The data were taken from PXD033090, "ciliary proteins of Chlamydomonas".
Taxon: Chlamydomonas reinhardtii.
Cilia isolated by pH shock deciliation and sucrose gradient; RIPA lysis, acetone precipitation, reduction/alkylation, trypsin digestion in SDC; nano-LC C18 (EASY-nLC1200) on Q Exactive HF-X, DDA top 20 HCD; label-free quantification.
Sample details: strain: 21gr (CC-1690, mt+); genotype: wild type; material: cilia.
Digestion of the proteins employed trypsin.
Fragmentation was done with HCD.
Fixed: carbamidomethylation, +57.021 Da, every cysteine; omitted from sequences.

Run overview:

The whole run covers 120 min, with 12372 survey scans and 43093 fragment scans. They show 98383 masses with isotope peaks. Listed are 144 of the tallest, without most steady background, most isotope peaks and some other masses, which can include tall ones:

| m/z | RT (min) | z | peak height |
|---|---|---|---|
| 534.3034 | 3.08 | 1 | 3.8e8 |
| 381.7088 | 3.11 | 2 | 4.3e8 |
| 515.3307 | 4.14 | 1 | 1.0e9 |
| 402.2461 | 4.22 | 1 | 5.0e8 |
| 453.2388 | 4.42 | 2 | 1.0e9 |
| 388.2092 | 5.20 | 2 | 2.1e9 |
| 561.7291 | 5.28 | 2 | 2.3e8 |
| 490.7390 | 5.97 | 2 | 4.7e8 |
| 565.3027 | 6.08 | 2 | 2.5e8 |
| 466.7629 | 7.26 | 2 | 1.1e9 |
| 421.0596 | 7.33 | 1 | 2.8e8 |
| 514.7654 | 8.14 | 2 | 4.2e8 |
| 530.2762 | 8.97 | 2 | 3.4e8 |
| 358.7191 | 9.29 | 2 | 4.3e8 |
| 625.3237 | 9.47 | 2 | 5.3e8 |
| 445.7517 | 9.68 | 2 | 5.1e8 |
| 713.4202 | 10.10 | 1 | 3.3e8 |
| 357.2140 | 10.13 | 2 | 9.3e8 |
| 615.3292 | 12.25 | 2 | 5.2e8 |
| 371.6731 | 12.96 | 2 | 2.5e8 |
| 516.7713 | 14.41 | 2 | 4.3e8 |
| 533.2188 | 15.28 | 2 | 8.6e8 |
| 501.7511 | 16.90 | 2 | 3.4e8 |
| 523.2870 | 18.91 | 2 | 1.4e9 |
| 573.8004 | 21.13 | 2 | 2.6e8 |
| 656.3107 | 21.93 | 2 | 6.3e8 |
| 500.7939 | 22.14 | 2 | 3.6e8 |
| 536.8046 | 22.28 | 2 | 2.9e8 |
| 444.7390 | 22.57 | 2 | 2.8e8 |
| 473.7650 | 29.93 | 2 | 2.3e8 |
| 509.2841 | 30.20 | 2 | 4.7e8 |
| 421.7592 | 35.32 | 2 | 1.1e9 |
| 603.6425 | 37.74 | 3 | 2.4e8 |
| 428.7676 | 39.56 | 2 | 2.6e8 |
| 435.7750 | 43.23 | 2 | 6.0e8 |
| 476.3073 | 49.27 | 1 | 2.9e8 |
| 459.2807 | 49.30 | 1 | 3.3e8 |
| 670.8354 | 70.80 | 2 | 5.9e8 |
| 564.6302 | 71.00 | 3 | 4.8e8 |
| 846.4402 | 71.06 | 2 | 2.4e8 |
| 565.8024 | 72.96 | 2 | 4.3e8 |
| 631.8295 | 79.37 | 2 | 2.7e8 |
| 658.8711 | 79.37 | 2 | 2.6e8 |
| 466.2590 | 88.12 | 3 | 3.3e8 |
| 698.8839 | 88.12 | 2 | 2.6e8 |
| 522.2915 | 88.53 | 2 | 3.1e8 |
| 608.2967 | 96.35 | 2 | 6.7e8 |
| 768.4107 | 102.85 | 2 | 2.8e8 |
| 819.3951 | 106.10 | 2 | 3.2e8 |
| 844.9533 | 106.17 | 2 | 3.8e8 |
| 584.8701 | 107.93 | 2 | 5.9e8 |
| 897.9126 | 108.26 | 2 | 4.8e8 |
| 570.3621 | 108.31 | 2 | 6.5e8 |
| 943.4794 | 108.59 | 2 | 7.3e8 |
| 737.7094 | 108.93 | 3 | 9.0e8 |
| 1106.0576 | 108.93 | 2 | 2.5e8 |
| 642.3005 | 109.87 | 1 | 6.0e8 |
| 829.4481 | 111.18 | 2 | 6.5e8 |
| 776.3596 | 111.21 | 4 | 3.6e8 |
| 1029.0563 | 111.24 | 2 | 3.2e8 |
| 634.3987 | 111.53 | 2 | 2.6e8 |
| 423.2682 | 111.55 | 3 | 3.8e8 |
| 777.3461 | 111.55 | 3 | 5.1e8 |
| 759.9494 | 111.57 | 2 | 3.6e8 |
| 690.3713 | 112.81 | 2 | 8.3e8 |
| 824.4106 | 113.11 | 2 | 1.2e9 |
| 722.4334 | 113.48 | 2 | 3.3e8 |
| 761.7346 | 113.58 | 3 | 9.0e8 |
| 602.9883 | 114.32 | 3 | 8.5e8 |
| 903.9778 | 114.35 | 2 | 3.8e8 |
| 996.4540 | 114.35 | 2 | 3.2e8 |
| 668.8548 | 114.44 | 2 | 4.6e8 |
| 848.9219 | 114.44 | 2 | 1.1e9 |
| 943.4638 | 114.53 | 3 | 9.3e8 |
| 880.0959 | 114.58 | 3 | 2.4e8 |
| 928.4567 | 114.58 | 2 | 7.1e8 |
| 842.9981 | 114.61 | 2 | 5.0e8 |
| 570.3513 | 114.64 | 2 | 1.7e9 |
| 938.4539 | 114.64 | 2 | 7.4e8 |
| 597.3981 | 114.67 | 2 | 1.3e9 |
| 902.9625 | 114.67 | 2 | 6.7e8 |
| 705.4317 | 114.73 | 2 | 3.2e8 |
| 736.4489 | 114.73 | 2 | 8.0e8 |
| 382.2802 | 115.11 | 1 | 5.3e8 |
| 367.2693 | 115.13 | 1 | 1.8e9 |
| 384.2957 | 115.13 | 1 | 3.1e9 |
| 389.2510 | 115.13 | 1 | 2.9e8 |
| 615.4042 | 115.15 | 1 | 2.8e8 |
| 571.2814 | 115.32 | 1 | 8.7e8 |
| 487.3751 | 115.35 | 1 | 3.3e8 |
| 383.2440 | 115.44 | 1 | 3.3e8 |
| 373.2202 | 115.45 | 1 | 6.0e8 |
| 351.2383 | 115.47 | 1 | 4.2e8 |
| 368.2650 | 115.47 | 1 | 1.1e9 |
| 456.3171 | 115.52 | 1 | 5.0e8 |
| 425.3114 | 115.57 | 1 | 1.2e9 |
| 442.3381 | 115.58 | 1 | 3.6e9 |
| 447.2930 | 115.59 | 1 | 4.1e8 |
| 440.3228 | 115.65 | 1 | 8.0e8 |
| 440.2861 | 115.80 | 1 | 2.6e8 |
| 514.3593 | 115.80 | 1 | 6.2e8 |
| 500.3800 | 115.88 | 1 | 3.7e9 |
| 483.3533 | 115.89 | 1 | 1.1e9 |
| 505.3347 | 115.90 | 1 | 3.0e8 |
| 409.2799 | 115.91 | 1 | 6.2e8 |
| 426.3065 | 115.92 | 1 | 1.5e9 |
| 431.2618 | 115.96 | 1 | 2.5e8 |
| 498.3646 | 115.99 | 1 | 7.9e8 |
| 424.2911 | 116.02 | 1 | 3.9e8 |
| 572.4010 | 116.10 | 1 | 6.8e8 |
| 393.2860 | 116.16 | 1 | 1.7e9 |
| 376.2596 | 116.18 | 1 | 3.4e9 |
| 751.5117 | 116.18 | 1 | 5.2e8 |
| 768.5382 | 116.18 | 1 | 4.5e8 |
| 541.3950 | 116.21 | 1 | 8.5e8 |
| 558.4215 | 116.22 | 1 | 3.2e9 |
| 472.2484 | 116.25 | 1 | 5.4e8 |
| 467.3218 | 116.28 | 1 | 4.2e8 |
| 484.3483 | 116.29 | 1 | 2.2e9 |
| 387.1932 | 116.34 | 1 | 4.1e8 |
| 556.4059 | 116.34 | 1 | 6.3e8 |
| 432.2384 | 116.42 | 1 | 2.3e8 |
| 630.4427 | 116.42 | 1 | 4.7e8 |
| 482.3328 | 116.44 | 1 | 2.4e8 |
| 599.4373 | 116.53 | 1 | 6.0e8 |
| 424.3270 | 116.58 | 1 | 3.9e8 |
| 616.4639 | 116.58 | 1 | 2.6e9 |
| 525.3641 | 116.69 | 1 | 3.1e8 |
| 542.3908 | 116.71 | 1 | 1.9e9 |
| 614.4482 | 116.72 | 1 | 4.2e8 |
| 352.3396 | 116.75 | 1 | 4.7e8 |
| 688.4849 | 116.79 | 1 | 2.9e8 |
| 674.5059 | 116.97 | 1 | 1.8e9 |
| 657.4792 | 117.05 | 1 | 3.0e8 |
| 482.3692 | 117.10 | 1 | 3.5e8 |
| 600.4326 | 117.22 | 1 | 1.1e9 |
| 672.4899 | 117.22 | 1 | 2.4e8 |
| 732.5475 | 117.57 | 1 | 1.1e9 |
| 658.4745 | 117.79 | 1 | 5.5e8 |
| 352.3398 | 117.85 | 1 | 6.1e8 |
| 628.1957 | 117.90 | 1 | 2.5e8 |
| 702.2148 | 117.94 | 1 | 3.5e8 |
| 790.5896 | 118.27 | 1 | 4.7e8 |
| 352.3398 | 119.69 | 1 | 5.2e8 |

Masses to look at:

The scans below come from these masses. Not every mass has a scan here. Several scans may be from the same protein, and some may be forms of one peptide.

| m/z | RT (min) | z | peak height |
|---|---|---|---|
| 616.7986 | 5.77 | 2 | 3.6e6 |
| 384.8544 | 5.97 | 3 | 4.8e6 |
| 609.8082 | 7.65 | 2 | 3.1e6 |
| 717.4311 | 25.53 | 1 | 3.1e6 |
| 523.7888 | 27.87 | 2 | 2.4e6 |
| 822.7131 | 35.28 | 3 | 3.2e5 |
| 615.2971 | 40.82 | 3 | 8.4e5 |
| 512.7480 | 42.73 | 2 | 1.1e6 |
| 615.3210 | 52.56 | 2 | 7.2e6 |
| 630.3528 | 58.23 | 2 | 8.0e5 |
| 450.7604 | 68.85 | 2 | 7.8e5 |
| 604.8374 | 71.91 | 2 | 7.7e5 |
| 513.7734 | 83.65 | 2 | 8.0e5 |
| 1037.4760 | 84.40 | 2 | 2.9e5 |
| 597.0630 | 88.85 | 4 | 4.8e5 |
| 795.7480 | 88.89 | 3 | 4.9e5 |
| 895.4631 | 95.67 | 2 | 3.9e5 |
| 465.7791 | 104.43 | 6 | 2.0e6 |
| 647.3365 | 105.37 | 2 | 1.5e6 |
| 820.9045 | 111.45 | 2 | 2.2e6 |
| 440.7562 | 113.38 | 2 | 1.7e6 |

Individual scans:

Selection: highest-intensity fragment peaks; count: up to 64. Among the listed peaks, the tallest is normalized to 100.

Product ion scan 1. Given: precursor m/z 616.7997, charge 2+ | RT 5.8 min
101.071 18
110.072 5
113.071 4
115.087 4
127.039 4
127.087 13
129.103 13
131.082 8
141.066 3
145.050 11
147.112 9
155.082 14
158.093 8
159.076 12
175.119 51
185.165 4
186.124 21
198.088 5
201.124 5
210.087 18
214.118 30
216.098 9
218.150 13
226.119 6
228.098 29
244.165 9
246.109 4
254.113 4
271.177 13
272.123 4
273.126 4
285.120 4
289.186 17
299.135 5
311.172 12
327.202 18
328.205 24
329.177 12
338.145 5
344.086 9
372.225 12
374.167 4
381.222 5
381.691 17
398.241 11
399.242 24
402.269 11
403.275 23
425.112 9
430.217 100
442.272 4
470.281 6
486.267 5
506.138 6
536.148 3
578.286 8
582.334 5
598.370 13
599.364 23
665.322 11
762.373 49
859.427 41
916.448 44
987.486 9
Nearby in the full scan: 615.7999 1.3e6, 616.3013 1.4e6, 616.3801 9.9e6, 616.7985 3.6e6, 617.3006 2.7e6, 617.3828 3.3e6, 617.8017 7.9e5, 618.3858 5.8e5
Peaks accounted for: [(175.119, "y1"), (578.286, "y6"), (665.322, "y7"), (762.373, "y8"), (381.691, "y8^2"), (859.427, "y9"), (430.217, "y9^2"), (916.448, "y10"), (987.486, "y11"), (159.076, "b2"), (246.109, "b3"), (374.167, "b5"), (158.093, "y1-17"), (141.066, "b2-18"), (228.098, "b3-18"), (299.135, "b4-18"), (131.082, "a2"), (127.087, "int. GP-28"), (155.082, "int. GP"), (198.088, "int. SAG-18"), (216.098, "int. SAG"), (226.119, "int. AGP")]
Top candidate: ASSAGPPSGSATSR, probability 99%

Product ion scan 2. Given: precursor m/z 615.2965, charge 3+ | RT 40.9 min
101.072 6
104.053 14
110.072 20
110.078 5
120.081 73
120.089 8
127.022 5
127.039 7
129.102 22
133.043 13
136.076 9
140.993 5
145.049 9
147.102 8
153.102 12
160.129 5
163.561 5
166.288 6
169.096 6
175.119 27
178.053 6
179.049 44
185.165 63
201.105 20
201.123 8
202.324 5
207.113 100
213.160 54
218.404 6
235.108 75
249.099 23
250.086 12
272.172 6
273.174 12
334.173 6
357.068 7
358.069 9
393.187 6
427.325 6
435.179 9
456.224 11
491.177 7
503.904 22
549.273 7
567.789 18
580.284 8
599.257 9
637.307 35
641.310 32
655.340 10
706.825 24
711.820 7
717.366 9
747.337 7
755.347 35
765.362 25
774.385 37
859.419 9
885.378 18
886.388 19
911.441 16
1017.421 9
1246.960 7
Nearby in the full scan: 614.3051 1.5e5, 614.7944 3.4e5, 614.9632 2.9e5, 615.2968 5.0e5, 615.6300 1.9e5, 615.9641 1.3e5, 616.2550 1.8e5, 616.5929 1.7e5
Peaks accounted for: [(175.119, "y1"), (717.366, "y9"), (774.385, "y10"), (911.441, "y11"), (456.224, "y11^2"), (641.310, "y15^2"), (706.825, "y16^2"), (755.347, "y17^2"), (503.904, "y17^3"), (235.108, "b2"), (334.173, "b3"), (747.337, "b7"), (207.113, "a2"), (599.257, "int. PMGQGQ"), (101.072, "Q immonium"), (104.053, "M immonium"), (110.072, "H immonium"), (120.081, "F immonium")]
Top candidate: SFVPMGQGQHGGGGSGGGLR at M+1, probability 90%

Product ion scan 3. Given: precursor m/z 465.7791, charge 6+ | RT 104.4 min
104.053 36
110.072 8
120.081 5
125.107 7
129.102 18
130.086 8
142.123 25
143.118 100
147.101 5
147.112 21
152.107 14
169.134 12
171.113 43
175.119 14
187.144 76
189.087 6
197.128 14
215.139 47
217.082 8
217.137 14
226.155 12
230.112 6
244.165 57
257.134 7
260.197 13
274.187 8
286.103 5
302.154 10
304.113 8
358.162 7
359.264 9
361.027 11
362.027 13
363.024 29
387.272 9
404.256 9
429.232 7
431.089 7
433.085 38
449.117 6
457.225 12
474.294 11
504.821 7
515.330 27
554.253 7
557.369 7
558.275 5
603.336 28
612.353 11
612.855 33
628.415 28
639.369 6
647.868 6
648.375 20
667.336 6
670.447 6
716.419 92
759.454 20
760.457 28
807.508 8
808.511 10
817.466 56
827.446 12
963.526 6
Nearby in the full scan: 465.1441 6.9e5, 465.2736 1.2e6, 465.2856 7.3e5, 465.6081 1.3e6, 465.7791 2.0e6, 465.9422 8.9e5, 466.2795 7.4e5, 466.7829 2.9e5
Peaks accounted for: -
Top candidate: unassigned

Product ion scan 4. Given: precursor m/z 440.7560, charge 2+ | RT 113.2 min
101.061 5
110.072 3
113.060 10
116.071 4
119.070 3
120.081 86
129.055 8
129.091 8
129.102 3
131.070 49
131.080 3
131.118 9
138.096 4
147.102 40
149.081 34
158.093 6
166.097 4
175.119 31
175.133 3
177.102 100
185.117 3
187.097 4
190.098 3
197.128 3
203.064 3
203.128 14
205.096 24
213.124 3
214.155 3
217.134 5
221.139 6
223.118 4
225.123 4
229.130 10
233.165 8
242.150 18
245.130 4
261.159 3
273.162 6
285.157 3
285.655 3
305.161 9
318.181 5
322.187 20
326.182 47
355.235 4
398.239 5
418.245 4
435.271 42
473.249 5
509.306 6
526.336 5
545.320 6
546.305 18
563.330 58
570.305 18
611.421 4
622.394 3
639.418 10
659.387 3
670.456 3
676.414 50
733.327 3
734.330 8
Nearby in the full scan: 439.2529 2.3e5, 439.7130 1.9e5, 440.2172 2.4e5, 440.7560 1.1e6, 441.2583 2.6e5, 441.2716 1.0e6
Peaks accounted for: [(175.119, "y1"), (322.187, "y2"), (435.271, "y3"), (563.330, "y4"), (676.414, "y5"), (205.096, "b2"), (318.181, "b3"), (158.093, "y1-17"), (305.161, "y2-17"), (418.245, "y3-17"), (545.320, "y4-18"), (546.305, "y4-17"), (659.387, "y5-17"), (177.102, "a2"), (214.155, "int. LQ-28"), (233.165, "int. FL-28"), (242.150, "int. LQ"), (261.159, "int. FL"), (355.235, "int. LQL"), (120.081, "F immonium")]
Top candidate: GFLQLFR, probability 99%

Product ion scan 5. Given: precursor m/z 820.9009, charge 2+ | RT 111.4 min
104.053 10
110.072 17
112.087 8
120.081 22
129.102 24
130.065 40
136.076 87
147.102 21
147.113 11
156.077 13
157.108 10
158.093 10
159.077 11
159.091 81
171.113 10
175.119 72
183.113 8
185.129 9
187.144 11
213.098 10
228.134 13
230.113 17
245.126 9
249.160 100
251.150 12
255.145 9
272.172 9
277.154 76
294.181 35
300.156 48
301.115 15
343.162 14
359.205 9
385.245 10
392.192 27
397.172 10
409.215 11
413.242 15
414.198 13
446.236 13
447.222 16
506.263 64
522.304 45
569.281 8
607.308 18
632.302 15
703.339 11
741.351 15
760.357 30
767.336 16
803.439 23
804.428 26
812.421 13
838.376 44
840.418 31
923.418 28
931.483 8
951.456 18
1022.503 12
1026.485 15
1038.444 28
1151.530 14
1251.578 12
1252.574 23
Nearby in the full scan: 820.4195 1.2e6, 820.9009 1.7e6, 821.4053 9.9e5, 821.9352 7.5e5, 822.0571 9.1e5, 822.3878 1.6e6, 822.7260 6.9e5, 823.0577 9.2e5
Peaks accounted for: [(147.113, "y1"), (294.181, "y2"), (409.215, "y3"), (506.263, "y4"), (607.308, "y5"), (767.336, "y6"), (838.376, "y7"), (951.456, "y8"), (1022.503, "y9"), (1251.578, "y11"), (277.154, "b2"), (803.439, "b7"), (129.102, "y1-18"), (249.160, "a2"), (300.156, "int. DAI"), (301.115, "int. NDA"), (343.162, "int. LND"), (414.198, "int. LNDA"), (120.081, "F immonium"), (136.076, "Y immonium")]
Top candidate: LYLNDAIACTPDFK, probability 99%

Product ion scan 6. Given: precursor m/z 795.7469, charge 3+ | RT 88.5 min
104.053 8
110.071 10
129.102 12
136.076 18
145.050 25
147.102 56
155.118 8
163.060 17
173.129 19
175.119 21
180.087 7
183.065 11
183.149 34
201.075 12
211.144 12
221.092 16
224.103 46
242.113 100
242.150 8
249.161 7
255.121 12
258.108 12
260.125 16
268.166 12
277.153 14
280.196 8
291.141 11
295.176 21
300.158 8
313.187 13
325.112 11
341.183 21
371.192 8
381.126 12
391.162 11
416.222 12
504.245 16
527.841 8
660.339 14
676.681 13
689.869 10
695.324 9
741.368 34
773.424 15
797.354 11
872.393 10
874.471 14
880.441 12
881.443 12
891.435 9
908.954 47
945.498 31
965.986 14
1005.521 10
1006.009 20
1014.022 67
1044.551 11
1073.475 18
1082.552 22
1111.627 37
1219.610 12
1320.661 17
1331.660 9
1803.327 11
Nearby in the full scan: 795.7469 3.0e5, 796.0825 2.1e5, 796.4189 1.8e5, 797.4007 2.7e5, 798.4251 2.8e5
Peaks accounted for: [(175.119, "y1"), (504.245, "y4"), (874.471, "y8"), (945.498, "y9"), (1082.552, "y10"), (1219.610, "y11"), (1320.661, "y12"), (880.441, "y16^2"), (908.954, "y17^2"), (1014.022, "y19^2"), (260.125, "b3"), (1005.521, "y19-17^2"), (242.113, "b3-18"), (341.183, "b4-18"), (268.166, "int. PIG"), (110.071, "H immonium")]
Top candidate: ASTVPIGPNLDTHHAGSIISQNR, probability 99%

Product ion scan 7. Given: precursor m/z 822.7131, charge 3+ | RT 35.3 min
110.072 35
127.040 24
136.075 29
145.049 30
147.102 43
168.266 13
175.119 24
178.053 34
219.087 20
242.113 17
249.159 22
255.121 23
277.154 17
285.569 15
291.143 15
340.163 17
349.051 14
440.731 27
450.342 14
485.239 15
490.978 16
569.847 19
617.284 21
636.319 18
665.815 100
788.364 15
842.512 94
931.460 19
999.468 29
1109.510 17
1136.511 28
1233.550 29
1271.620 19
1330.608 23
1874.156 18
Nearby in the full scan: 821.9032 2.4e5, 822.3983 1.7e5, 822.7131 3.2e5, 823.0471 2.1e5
Peaks accounted for: [(175.119, "y1"), (277.154, "b2"), (999.468, "b10"), (1136.511, "b11"), (1233.550, "b12"), (617.284, "b12^2"), (1330.608, "b13"), (665.815, "b13^2"), (249.159, "a2"), (242.113, "int. PGS"), (110.072, "H immonium"), (136.075, "Y immonium")]
Top candidate: YLEADHGAAAHPPGSAGAGMASGSAGR, probability 60%

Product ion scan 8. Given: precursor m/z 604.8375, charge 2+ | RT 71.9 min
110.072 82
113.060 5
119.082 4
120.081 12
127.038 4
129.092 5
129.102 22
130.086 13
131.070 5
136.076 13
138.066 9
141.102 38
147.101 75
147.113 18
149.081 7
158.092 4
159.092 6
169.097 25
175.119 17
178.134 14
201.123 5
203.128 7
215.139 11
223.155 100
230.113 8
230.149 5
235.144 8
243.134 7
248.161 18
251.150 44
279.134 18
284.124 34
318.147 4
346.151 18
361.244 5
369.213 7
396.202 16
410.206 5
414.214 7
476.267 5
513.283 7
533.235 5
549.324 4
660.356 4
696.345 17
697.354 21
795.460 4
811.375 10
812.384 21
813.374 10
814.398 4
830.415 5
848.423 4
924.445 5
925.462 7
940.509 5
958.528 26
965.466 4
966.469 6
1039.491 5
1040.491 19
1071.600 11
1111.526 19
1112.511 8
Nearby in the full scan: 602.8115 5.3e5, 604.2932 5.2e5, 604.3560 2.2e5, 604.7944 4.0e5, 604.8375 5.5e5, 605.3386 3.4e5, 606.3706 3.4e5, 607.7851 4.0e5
Peaks accounted for: [(147.113, "y1"), (248.161, "y2"), (361.244, "y3"), (549.324, "y5"), (795.460, "y7"), (958.528, "y8"), (1071.600, "y9"), (251.150, "b2"), (414.214, "b3"), (513.283, "b4"), (660.356, "b5"), (848.423, "b7"), (129.102, "y1-18"), (130.086, "y1-17"), (230.149, "y2-18"), (940.509, "y8-18"), (396.202, "b3-18"), (830.415, "b7-18"), (223.155, "a2"), (215.139, "int. TL"), (410.206, "int. YVF"), (110.072, "H immonium"), (120.081, "F immonium"), (136.076, "Y immonium")]
Top candidate: HIYVFSTLTK, probability 99%

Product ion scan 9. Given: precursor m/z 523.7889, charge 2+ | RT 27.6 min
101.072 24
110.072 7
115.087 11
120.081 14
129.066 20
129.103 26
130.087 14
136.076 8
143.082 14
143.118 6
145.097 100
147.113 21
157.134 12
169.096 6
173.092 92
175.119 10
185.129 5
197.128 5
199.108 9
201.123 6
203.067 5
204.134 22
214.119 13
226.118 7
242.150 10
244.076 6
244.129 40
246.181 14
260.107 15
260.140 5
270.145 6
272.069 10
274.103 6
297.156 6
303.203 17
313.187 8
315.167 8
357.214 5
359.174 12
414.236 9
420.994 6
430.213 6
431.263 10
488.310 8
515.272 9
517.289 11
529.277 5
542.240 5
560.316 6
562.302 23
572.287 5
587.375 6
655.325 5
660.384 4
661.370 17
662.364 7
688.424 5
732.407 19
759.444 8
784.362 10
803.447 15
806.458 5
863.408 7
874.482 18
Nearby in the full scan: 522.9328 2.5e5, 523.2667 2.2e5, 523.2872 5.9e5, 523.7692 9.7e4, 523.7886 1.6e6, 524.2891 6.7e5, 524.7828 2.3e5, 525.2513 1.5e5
Peaks accounted for: [(147.113, "y1"), (204.134, "y2"), (303.203, "y3"), (431.263, "y4"), (562.302, "y5"), (661.370, "y6"), (732.407, "y7"), (803.447, "y8"), (874.482, "y9"), (173.092, "b2"), (244.129, "b3"), (315.167, "b4"), (129.103, "y1-18"), (130.087, "y1-17"), (414.236, "y4-17"), (226.118, "b3-18"), (297.156, "b4-18"), (145.097, "a2"), (515.272, "parent-17^2"), (115.087, "int. AA-28"), (143.082, "int. AA"), (214.119, "int. AAA"), (242.150, "int. AAV"), (260.107, "int. MQ"), (313.187, "int. AAAV"), (359.174, "int. VMQ"), (430.213, "int. AVMQ"), (101.072, "Q immonium")]
Top candidate: TAAAAVMQVGK, probability 99%

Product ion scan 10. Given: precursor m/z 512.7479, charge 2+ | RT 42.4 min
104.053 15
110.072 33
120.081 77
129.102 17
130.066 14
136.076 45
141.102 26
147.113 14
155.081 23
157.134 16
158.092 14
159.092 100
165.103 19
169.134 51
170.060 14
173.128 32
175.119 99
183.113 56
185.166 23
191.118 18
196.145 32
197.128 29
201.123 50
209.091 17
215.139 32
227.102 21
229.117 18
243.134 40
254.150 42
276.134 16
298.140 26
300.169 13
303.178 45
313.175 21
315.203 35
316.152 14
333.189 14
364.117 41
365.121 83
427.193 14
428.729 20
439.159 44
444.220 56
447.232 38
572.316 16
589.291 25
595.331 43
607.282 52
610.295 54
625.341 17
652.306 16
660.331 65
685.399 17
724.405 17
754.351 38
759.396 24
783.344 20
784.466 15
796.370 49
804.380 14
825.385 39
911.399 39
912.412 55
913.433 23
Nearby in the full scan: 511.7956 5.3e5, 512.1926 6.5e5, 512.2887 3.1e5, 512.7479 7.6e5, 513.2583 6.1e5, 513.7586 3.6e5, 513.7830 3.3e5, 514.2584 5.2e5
Peaks accounted for: [(175.119, "y1"), (333.189, "y3"), (447.232, "y4"), (610.295, "y5"), (796.370, "y6"), (911.399, "y7"), (229.117, "b2"), (158.092, "y1-17"), (201.123, "a2"), (136.076, "Y immonium"), (159.092, "W immonium")]
Top candidate: IDWYNSAR, probability 99%

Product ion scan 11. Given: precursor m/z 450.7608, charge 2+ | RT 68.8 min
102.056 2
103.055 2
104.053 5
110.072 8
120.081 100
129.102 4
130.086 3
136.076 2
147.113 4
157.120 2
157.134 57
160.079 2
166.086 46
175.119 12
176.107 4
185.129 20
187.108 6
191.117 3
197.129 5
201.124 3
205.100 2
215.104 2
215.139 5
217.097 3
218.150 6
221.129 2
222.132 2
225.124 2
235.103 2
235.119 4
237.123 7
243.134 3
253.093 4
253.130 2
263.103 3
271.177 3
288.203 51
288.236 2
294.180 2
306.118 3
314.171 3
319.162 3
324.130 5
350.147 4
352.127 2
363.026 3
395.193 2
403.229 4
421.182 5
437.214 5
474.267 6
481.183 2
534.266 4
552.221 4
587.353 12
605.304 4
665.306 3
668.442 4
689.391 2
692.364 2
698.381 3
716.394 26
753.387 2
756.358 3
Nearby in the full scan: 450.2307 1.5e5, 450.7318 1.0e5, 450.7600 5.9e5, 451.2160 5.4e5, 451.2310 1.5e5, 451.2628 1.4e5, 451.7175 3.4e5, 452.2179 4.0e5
Peaks accounted for: [(175.119, "y1"), (288.203, "y2"), (403.229, "y3"), (474.267, "y4"), (587.353, "y5"), (294.180, "y5^2"), (716.394, "y6"), (185.129, "b2"), (314.171, "b3"), (271.177, "y2-17"), (698.381, "y6-18"), (157.134, "a2"), (102.056, "E immonium")]
Top candidate: AIELADLR, probability 99%

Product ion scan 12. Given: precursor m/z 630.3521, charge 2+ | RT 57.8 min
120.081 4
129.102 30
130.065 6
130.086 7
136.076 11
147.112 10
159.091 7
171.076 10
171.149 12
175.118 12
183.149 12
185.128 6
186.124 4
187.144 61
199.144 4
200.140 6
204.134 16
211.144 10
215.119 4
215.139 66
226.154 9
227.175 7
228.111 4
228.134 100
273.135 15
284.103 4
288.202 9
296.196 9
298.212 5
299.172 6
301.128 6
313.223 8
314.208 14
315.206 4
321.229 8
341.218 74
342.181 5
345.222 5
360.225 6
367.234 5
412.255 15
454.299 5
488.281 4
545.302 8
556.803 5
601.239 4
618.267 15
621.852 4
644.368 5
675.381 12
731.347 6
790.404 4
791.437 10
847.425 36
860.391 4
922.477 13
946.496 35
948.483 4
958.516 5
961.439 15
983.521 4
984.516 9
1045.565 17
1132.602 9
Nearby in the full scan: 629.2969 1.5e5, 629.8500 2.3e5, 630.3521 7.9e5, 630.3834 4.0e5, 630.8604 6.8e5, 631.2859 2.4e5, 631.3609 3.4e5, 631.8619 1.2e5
Peaks accounted for: [(175.118, "y1"), (288.202, "y2"), (345.222, "y3"), (675.381, "y6"), (790.404, "y7"), (847.425, "y8"), (946.496, "y9"), (1045.565, "y10"), (215.139, "b2"), (314.208, "b3"), (296.196, "b3-18"), (187.144, "a2"), (299.172, "int. QGL")]
Top candidate: TLVVGDTTQGLR, probability 99%
Apparently also in the isolation window: NWTEIPCEGR (2+), giving b2 301.128, y5 618.267, y6 731.347, y7 860.391, y8 961.439

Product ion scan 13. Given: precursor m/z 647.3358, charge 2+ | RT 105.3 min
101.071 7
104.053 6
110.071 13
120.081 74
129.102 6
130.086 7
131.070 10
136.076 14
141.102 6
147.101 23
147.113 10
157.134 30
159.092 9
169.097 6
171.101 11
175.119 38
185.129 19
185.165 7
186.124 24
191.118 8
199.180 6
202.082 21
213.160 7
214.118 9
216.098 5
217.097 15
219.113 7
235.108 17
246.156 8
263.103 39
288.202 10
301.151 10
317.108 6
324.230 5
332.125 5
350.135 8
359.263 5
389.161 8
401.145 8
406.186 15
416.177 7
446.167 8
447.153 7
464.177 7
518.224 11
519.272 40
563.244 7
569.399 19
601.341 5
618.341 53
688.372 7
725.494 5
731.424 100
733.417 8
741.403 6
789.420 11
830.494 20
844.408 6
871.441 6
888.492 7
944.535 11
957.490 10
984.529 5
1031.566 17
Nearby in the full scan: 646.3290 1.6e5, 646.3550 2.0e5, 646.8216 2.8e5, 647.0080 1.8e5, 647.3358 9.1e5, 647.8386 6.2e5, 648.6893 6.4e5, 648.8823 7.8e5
Peaks accounted for: [(175.119, "y1"), (246.156, "y2"), (406.186, "y3"), (519.272, "y4"), (618.341, "y5"), (731.424, "y6"), (830.494, "y7"), (944.535, "y8"), (1031.566, "y9"), (263.103, "b2"), (350.135, "b3"), (464.177, "b4"), (563.244, "b5"), (888.492, "b8"), (389.161, "y3-17"), (332.125, "b3-18"), (446.167, "b4-18"), (447.153, "b4-17"), (235.108, "a2"), (185.165, "int. VL-28"), (186.124, "int. NV-28"), (202.082, "int. SN"), (213.160, "int. VL"), (214.118, "int. NV"), (301.151, "int. SNV"), (317.108, "int. DSN"), (416.177, "int. DSNV"), (120.081, "F immonium")]
Top candidate: FDSNVLVLCAR, probability 99%

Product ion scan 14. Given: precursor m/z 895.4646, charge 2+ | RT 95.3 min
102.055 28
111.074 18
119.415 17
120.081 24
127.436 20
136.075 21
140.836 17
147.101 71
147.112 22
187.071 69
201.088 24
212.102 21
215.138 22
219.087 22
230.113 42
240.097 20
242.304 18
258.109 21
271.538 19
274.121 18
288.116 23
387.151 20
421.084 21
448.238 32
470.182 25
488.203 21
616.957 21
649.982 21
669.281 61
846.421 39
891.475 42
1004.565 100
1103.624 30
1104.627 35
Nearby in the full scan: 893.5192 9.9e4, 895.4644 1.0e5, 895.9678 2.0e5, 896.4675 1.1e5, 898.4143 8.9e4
Peaks accounted for: [(147.112, "y1"), (448.238, "y4"), (891.475, "y8"), (1004.565, "y9"), (1103.624, "y10"), (201.088, "b2"), (258.109, "b3"), (387.151, "b4"), (488.203, "b5"), (240.097, "b3-18"), (470.182, "b5-18"), (669.281, "b7-18"), (102.055, "a1"), (230.113, "a3"), (187.071, "int. GE"), (215.138, "int. TI"), (288.116, "int. GET"), (1104.627, "y10 isotope")]
Top candidate: EAGETQAVLQTTIEATK, probability 99%

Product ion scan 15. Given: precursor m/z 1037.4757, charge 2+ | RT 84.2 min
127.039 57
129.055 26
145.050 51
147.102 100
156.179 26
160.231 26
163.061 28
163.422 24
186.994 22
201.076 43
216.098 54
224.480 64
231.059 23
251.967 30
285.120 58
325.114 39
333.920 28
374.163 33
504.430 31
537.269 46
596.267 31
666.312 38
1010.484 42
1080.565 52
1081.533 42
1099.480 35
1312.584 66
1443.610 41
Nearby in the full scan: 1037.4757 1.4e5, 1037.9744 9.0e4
Peaks accounted for: [(537.269, "y4"), (666.312, "y5"), (1010.484, "y9"), (1081.533, "y10"), (216.098, "b2"), (374.163, "b4"), (285.120, "b3-18")]
Top candidate: NTSASGLMGSSATTAAEFNEK, probability 90%

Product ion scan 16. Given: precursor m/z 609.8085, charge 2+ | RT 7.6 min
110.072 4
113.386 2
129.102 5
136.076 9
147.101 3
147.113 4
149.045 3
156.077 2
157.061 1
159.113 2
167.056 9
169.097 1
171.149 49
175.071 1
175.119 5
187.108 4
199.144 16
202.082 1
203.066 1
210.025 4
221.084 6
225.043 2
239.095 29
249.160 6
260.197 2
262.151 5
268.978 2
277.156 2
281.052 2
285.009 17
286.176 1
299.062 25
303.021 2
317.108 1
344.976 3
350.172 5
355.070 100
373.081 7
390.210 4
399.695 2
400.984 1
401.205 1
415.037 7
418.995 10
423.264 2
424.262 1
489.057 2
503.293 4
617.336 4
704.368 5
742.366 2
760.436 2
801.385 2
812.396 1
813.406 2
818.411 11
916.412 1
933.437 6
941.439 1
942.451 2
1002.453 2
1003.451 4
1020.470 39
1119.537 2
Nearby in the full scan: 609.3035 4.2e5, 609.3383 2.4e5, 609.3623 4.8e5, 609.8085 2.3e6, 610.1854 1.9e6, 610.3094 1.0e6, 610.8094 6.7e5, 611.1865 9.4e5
Peaks accounted for: [(175.119, "y1"), (262.151, "y2"), (390.210, "y3"), (503.293, "y4"), (617.336, "y5"), (704.368, "y6"), (818.411, "y7"), (933.437, "y8"), (1020.470, "y9"), (1119.537, "y10"), (199.144, "b2"), (286.176, "b3"), (401.205, "b4"), (801.385, "y7-17"), (916.412, "y8-17"), (1002.453, "y9-18"), (1003.451, "y9-17"), (171.149, "a2"), (317.108, "int. SDN")]
Top candidate: VVSDNSNLQSR, probability 99%

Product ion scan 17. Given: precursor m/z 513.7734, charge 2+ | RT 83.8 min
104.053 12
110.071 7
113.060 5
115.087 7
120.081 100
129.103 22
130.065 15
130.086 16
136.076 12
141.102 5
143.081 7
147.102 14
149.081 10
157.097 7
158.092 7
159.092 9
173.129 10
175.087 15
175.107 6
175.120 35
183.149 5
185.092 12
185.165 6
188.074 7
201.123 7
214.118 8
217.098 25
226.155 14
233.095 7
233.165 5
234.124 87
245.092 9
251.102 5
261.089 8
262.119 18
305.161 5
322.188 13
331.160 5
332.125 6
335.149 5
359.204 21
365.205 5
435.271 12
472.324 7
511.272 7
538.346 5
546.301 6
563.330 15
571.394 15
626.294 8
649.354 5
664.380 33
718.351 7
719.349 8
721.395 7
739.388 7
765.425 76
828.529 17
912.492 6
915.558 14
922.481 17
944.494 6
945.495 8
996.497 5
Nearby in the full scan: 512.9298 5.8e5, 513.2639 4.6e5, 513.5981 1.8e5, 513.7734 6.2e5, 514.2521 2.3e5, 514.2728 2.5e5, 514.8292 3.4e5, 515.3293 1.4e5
Peaks accounted for: [(175.120, "y1"), (322.188, "y2"), (435.271, "y3"), (563.330, "y4"), (664.380, "y5"), (765.425, "y6"), (912.492, "y7"), (262.119, "b2"), (158.092, "y1-17"), (305.161, "y2-17"), (546.301, "y4-17"), (245.092, "b2-17"), (234.124, "a2"), (331.160, "int. TTQ"), (120.081, "F immonium")]
Top candidate: NFTTQLFR, probability 99%
Apparently also in the isolation window: MEAAAAAWLDAHGAR (3+), giving b2 261.089, b3 332.125, y5 511.272, y7 739.388, y9 996.497

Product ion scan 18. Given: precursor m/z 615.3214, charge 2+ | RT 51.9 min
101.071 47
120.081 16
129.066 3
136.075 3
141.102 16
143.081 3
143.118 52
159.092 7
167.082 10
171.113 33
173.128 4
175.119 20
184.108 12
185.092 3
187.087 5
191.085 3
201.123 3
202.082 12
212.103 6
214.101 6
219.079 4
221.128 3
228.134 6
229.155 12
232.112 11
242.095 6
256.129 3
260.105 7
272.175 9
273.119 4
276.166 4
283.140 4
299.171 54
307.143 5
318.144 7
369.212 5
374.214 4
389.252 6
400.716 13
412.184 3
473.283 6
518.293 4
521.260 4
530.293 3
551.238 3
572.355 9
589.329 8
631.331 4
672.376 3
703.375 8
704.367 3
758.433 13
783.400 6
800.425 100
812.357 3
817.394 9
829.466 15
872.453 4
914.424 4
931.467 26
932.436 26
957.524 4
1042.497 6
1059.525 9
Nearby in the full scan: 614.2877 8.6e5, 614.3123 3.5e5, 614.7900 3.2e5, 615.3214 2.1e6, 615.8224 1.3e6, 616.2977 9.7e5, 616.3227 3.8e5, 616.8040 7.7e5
Peaks accounted for: [(175.119, "y1"), (374.214, "y4"), (473.283, "y5"), (572.355, "y6"), (758.433, "y7"), (829.466, "y8"), (957.524, "y9"), (202.082, "b3"), (273.119, "b4"), (101.071, "Q immonium"), (159.092, "W immonium")]
Top candidate: SGGAQAWVVAGAR, probability 90%

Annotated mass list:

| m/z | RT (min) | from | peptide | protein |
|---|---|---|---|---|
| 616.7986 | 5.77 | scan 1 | ASSAGPPSGSATSR | Uncharacterized protein (A0A2K3DRH4) |
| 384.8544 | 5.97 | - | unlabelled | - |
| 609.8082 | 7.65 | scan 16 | VVSDNSNLQSR | Uncharacterized protein (A0A2K3DRH4) |
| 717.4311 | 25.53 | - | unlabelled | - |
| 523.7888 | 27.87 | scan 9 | TAAAAVMQVGK | Pherophorin domain-containing protein (A0A2K3E425) |
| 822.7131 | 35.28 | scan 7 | YLEADHGAAAHPPGSAGAGMASGSAGR (uncertain) | Uncharacterized protein (A0A2K3DRH4), if the peptide is right |
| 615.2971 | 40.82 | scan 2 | SFVPMGQGQHGGGGSGGGLR at M+1 | Uncharacterized protein (A0A2K3DRH4) |
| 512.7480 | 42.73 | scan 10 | IDWYNSAR | Pherophorin domain-containing protein (A0A2K3E425) |
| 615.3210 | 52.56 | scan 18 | SGGAQAWVVAGAR | Pherophorin domain-containing protein (A0A2K3E425) |
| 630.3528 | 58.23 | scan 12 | TLVVGDTTQGLR | Uncharacterized protein (A0A2K3DRH4) |
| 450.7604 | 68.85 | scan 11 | AIELADLR | Uncharacterized protein (A0A2K3DRH4) |
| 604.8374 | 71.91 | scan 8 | HIYVFSTLTK | Uncharacterized protein (A0A2K3DRH4) |
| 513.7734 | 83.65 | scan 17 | NFTTQLFR | Uncharacterized protein (A0A2K3DRH4) |
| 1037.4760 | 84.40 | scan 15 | NTSASGLMGSSATTAAEFNEK | Uncharacterized protein (A0A2K3DRH4) |
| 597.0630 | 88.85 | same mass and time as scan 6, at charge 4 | ASTVPIGPNLDTHHAGSIISQNR | Uncharacterized protein (A0A2K3DRH4) |
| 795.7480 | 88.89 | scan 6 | ASTVPIGPNLDTHHAGSIISQNR | Uncharacterized protein (A0A2K3DRH4) |
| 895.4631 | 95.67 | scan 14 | EAGETQAVLQTTIEATK | Uncharacterized protein (A0A2K3DRH4) |
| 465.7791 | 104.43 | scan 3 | unlabelled | - |
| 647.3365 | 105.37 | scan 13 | FDSNVLVLCAR | Uncharacterized protein (A0A2K3DRH4) |
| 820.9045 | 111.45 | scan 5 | LYLNDAIACTPDFK | Uncharacterized protein (A0A2K3DRH4) |
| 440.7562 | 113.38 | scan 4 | GFLQLFR | Uncharacterized protein (A0A2K3DRH4) |

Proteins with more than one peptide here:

- Scans 1, 2, 4, 5, 6, 8, 11, 12, 13, 14, 15, 16 and 17: 13 peptides of Uncharacterized protein (CHLRE_06g308000v5, A0A2K3DRH4). These scans cover residues 219-229, 313-319, 568-577, 628-653, 730-752, 1145-1161, 1337-1347, 1371-1378, 1438-1458, 1523-1530, 1874-1887 and 1966-1985 of its 1989 residues. Scan 7 may belong here too.
- Scans 9, 10 and 18: 3 peptides of Pherophorin domain-containing protein (CHLRE_02g142650v5, A0A2K3E425). These scans cover residues 100-110, 159-166 and 922-934 of its 962 residues.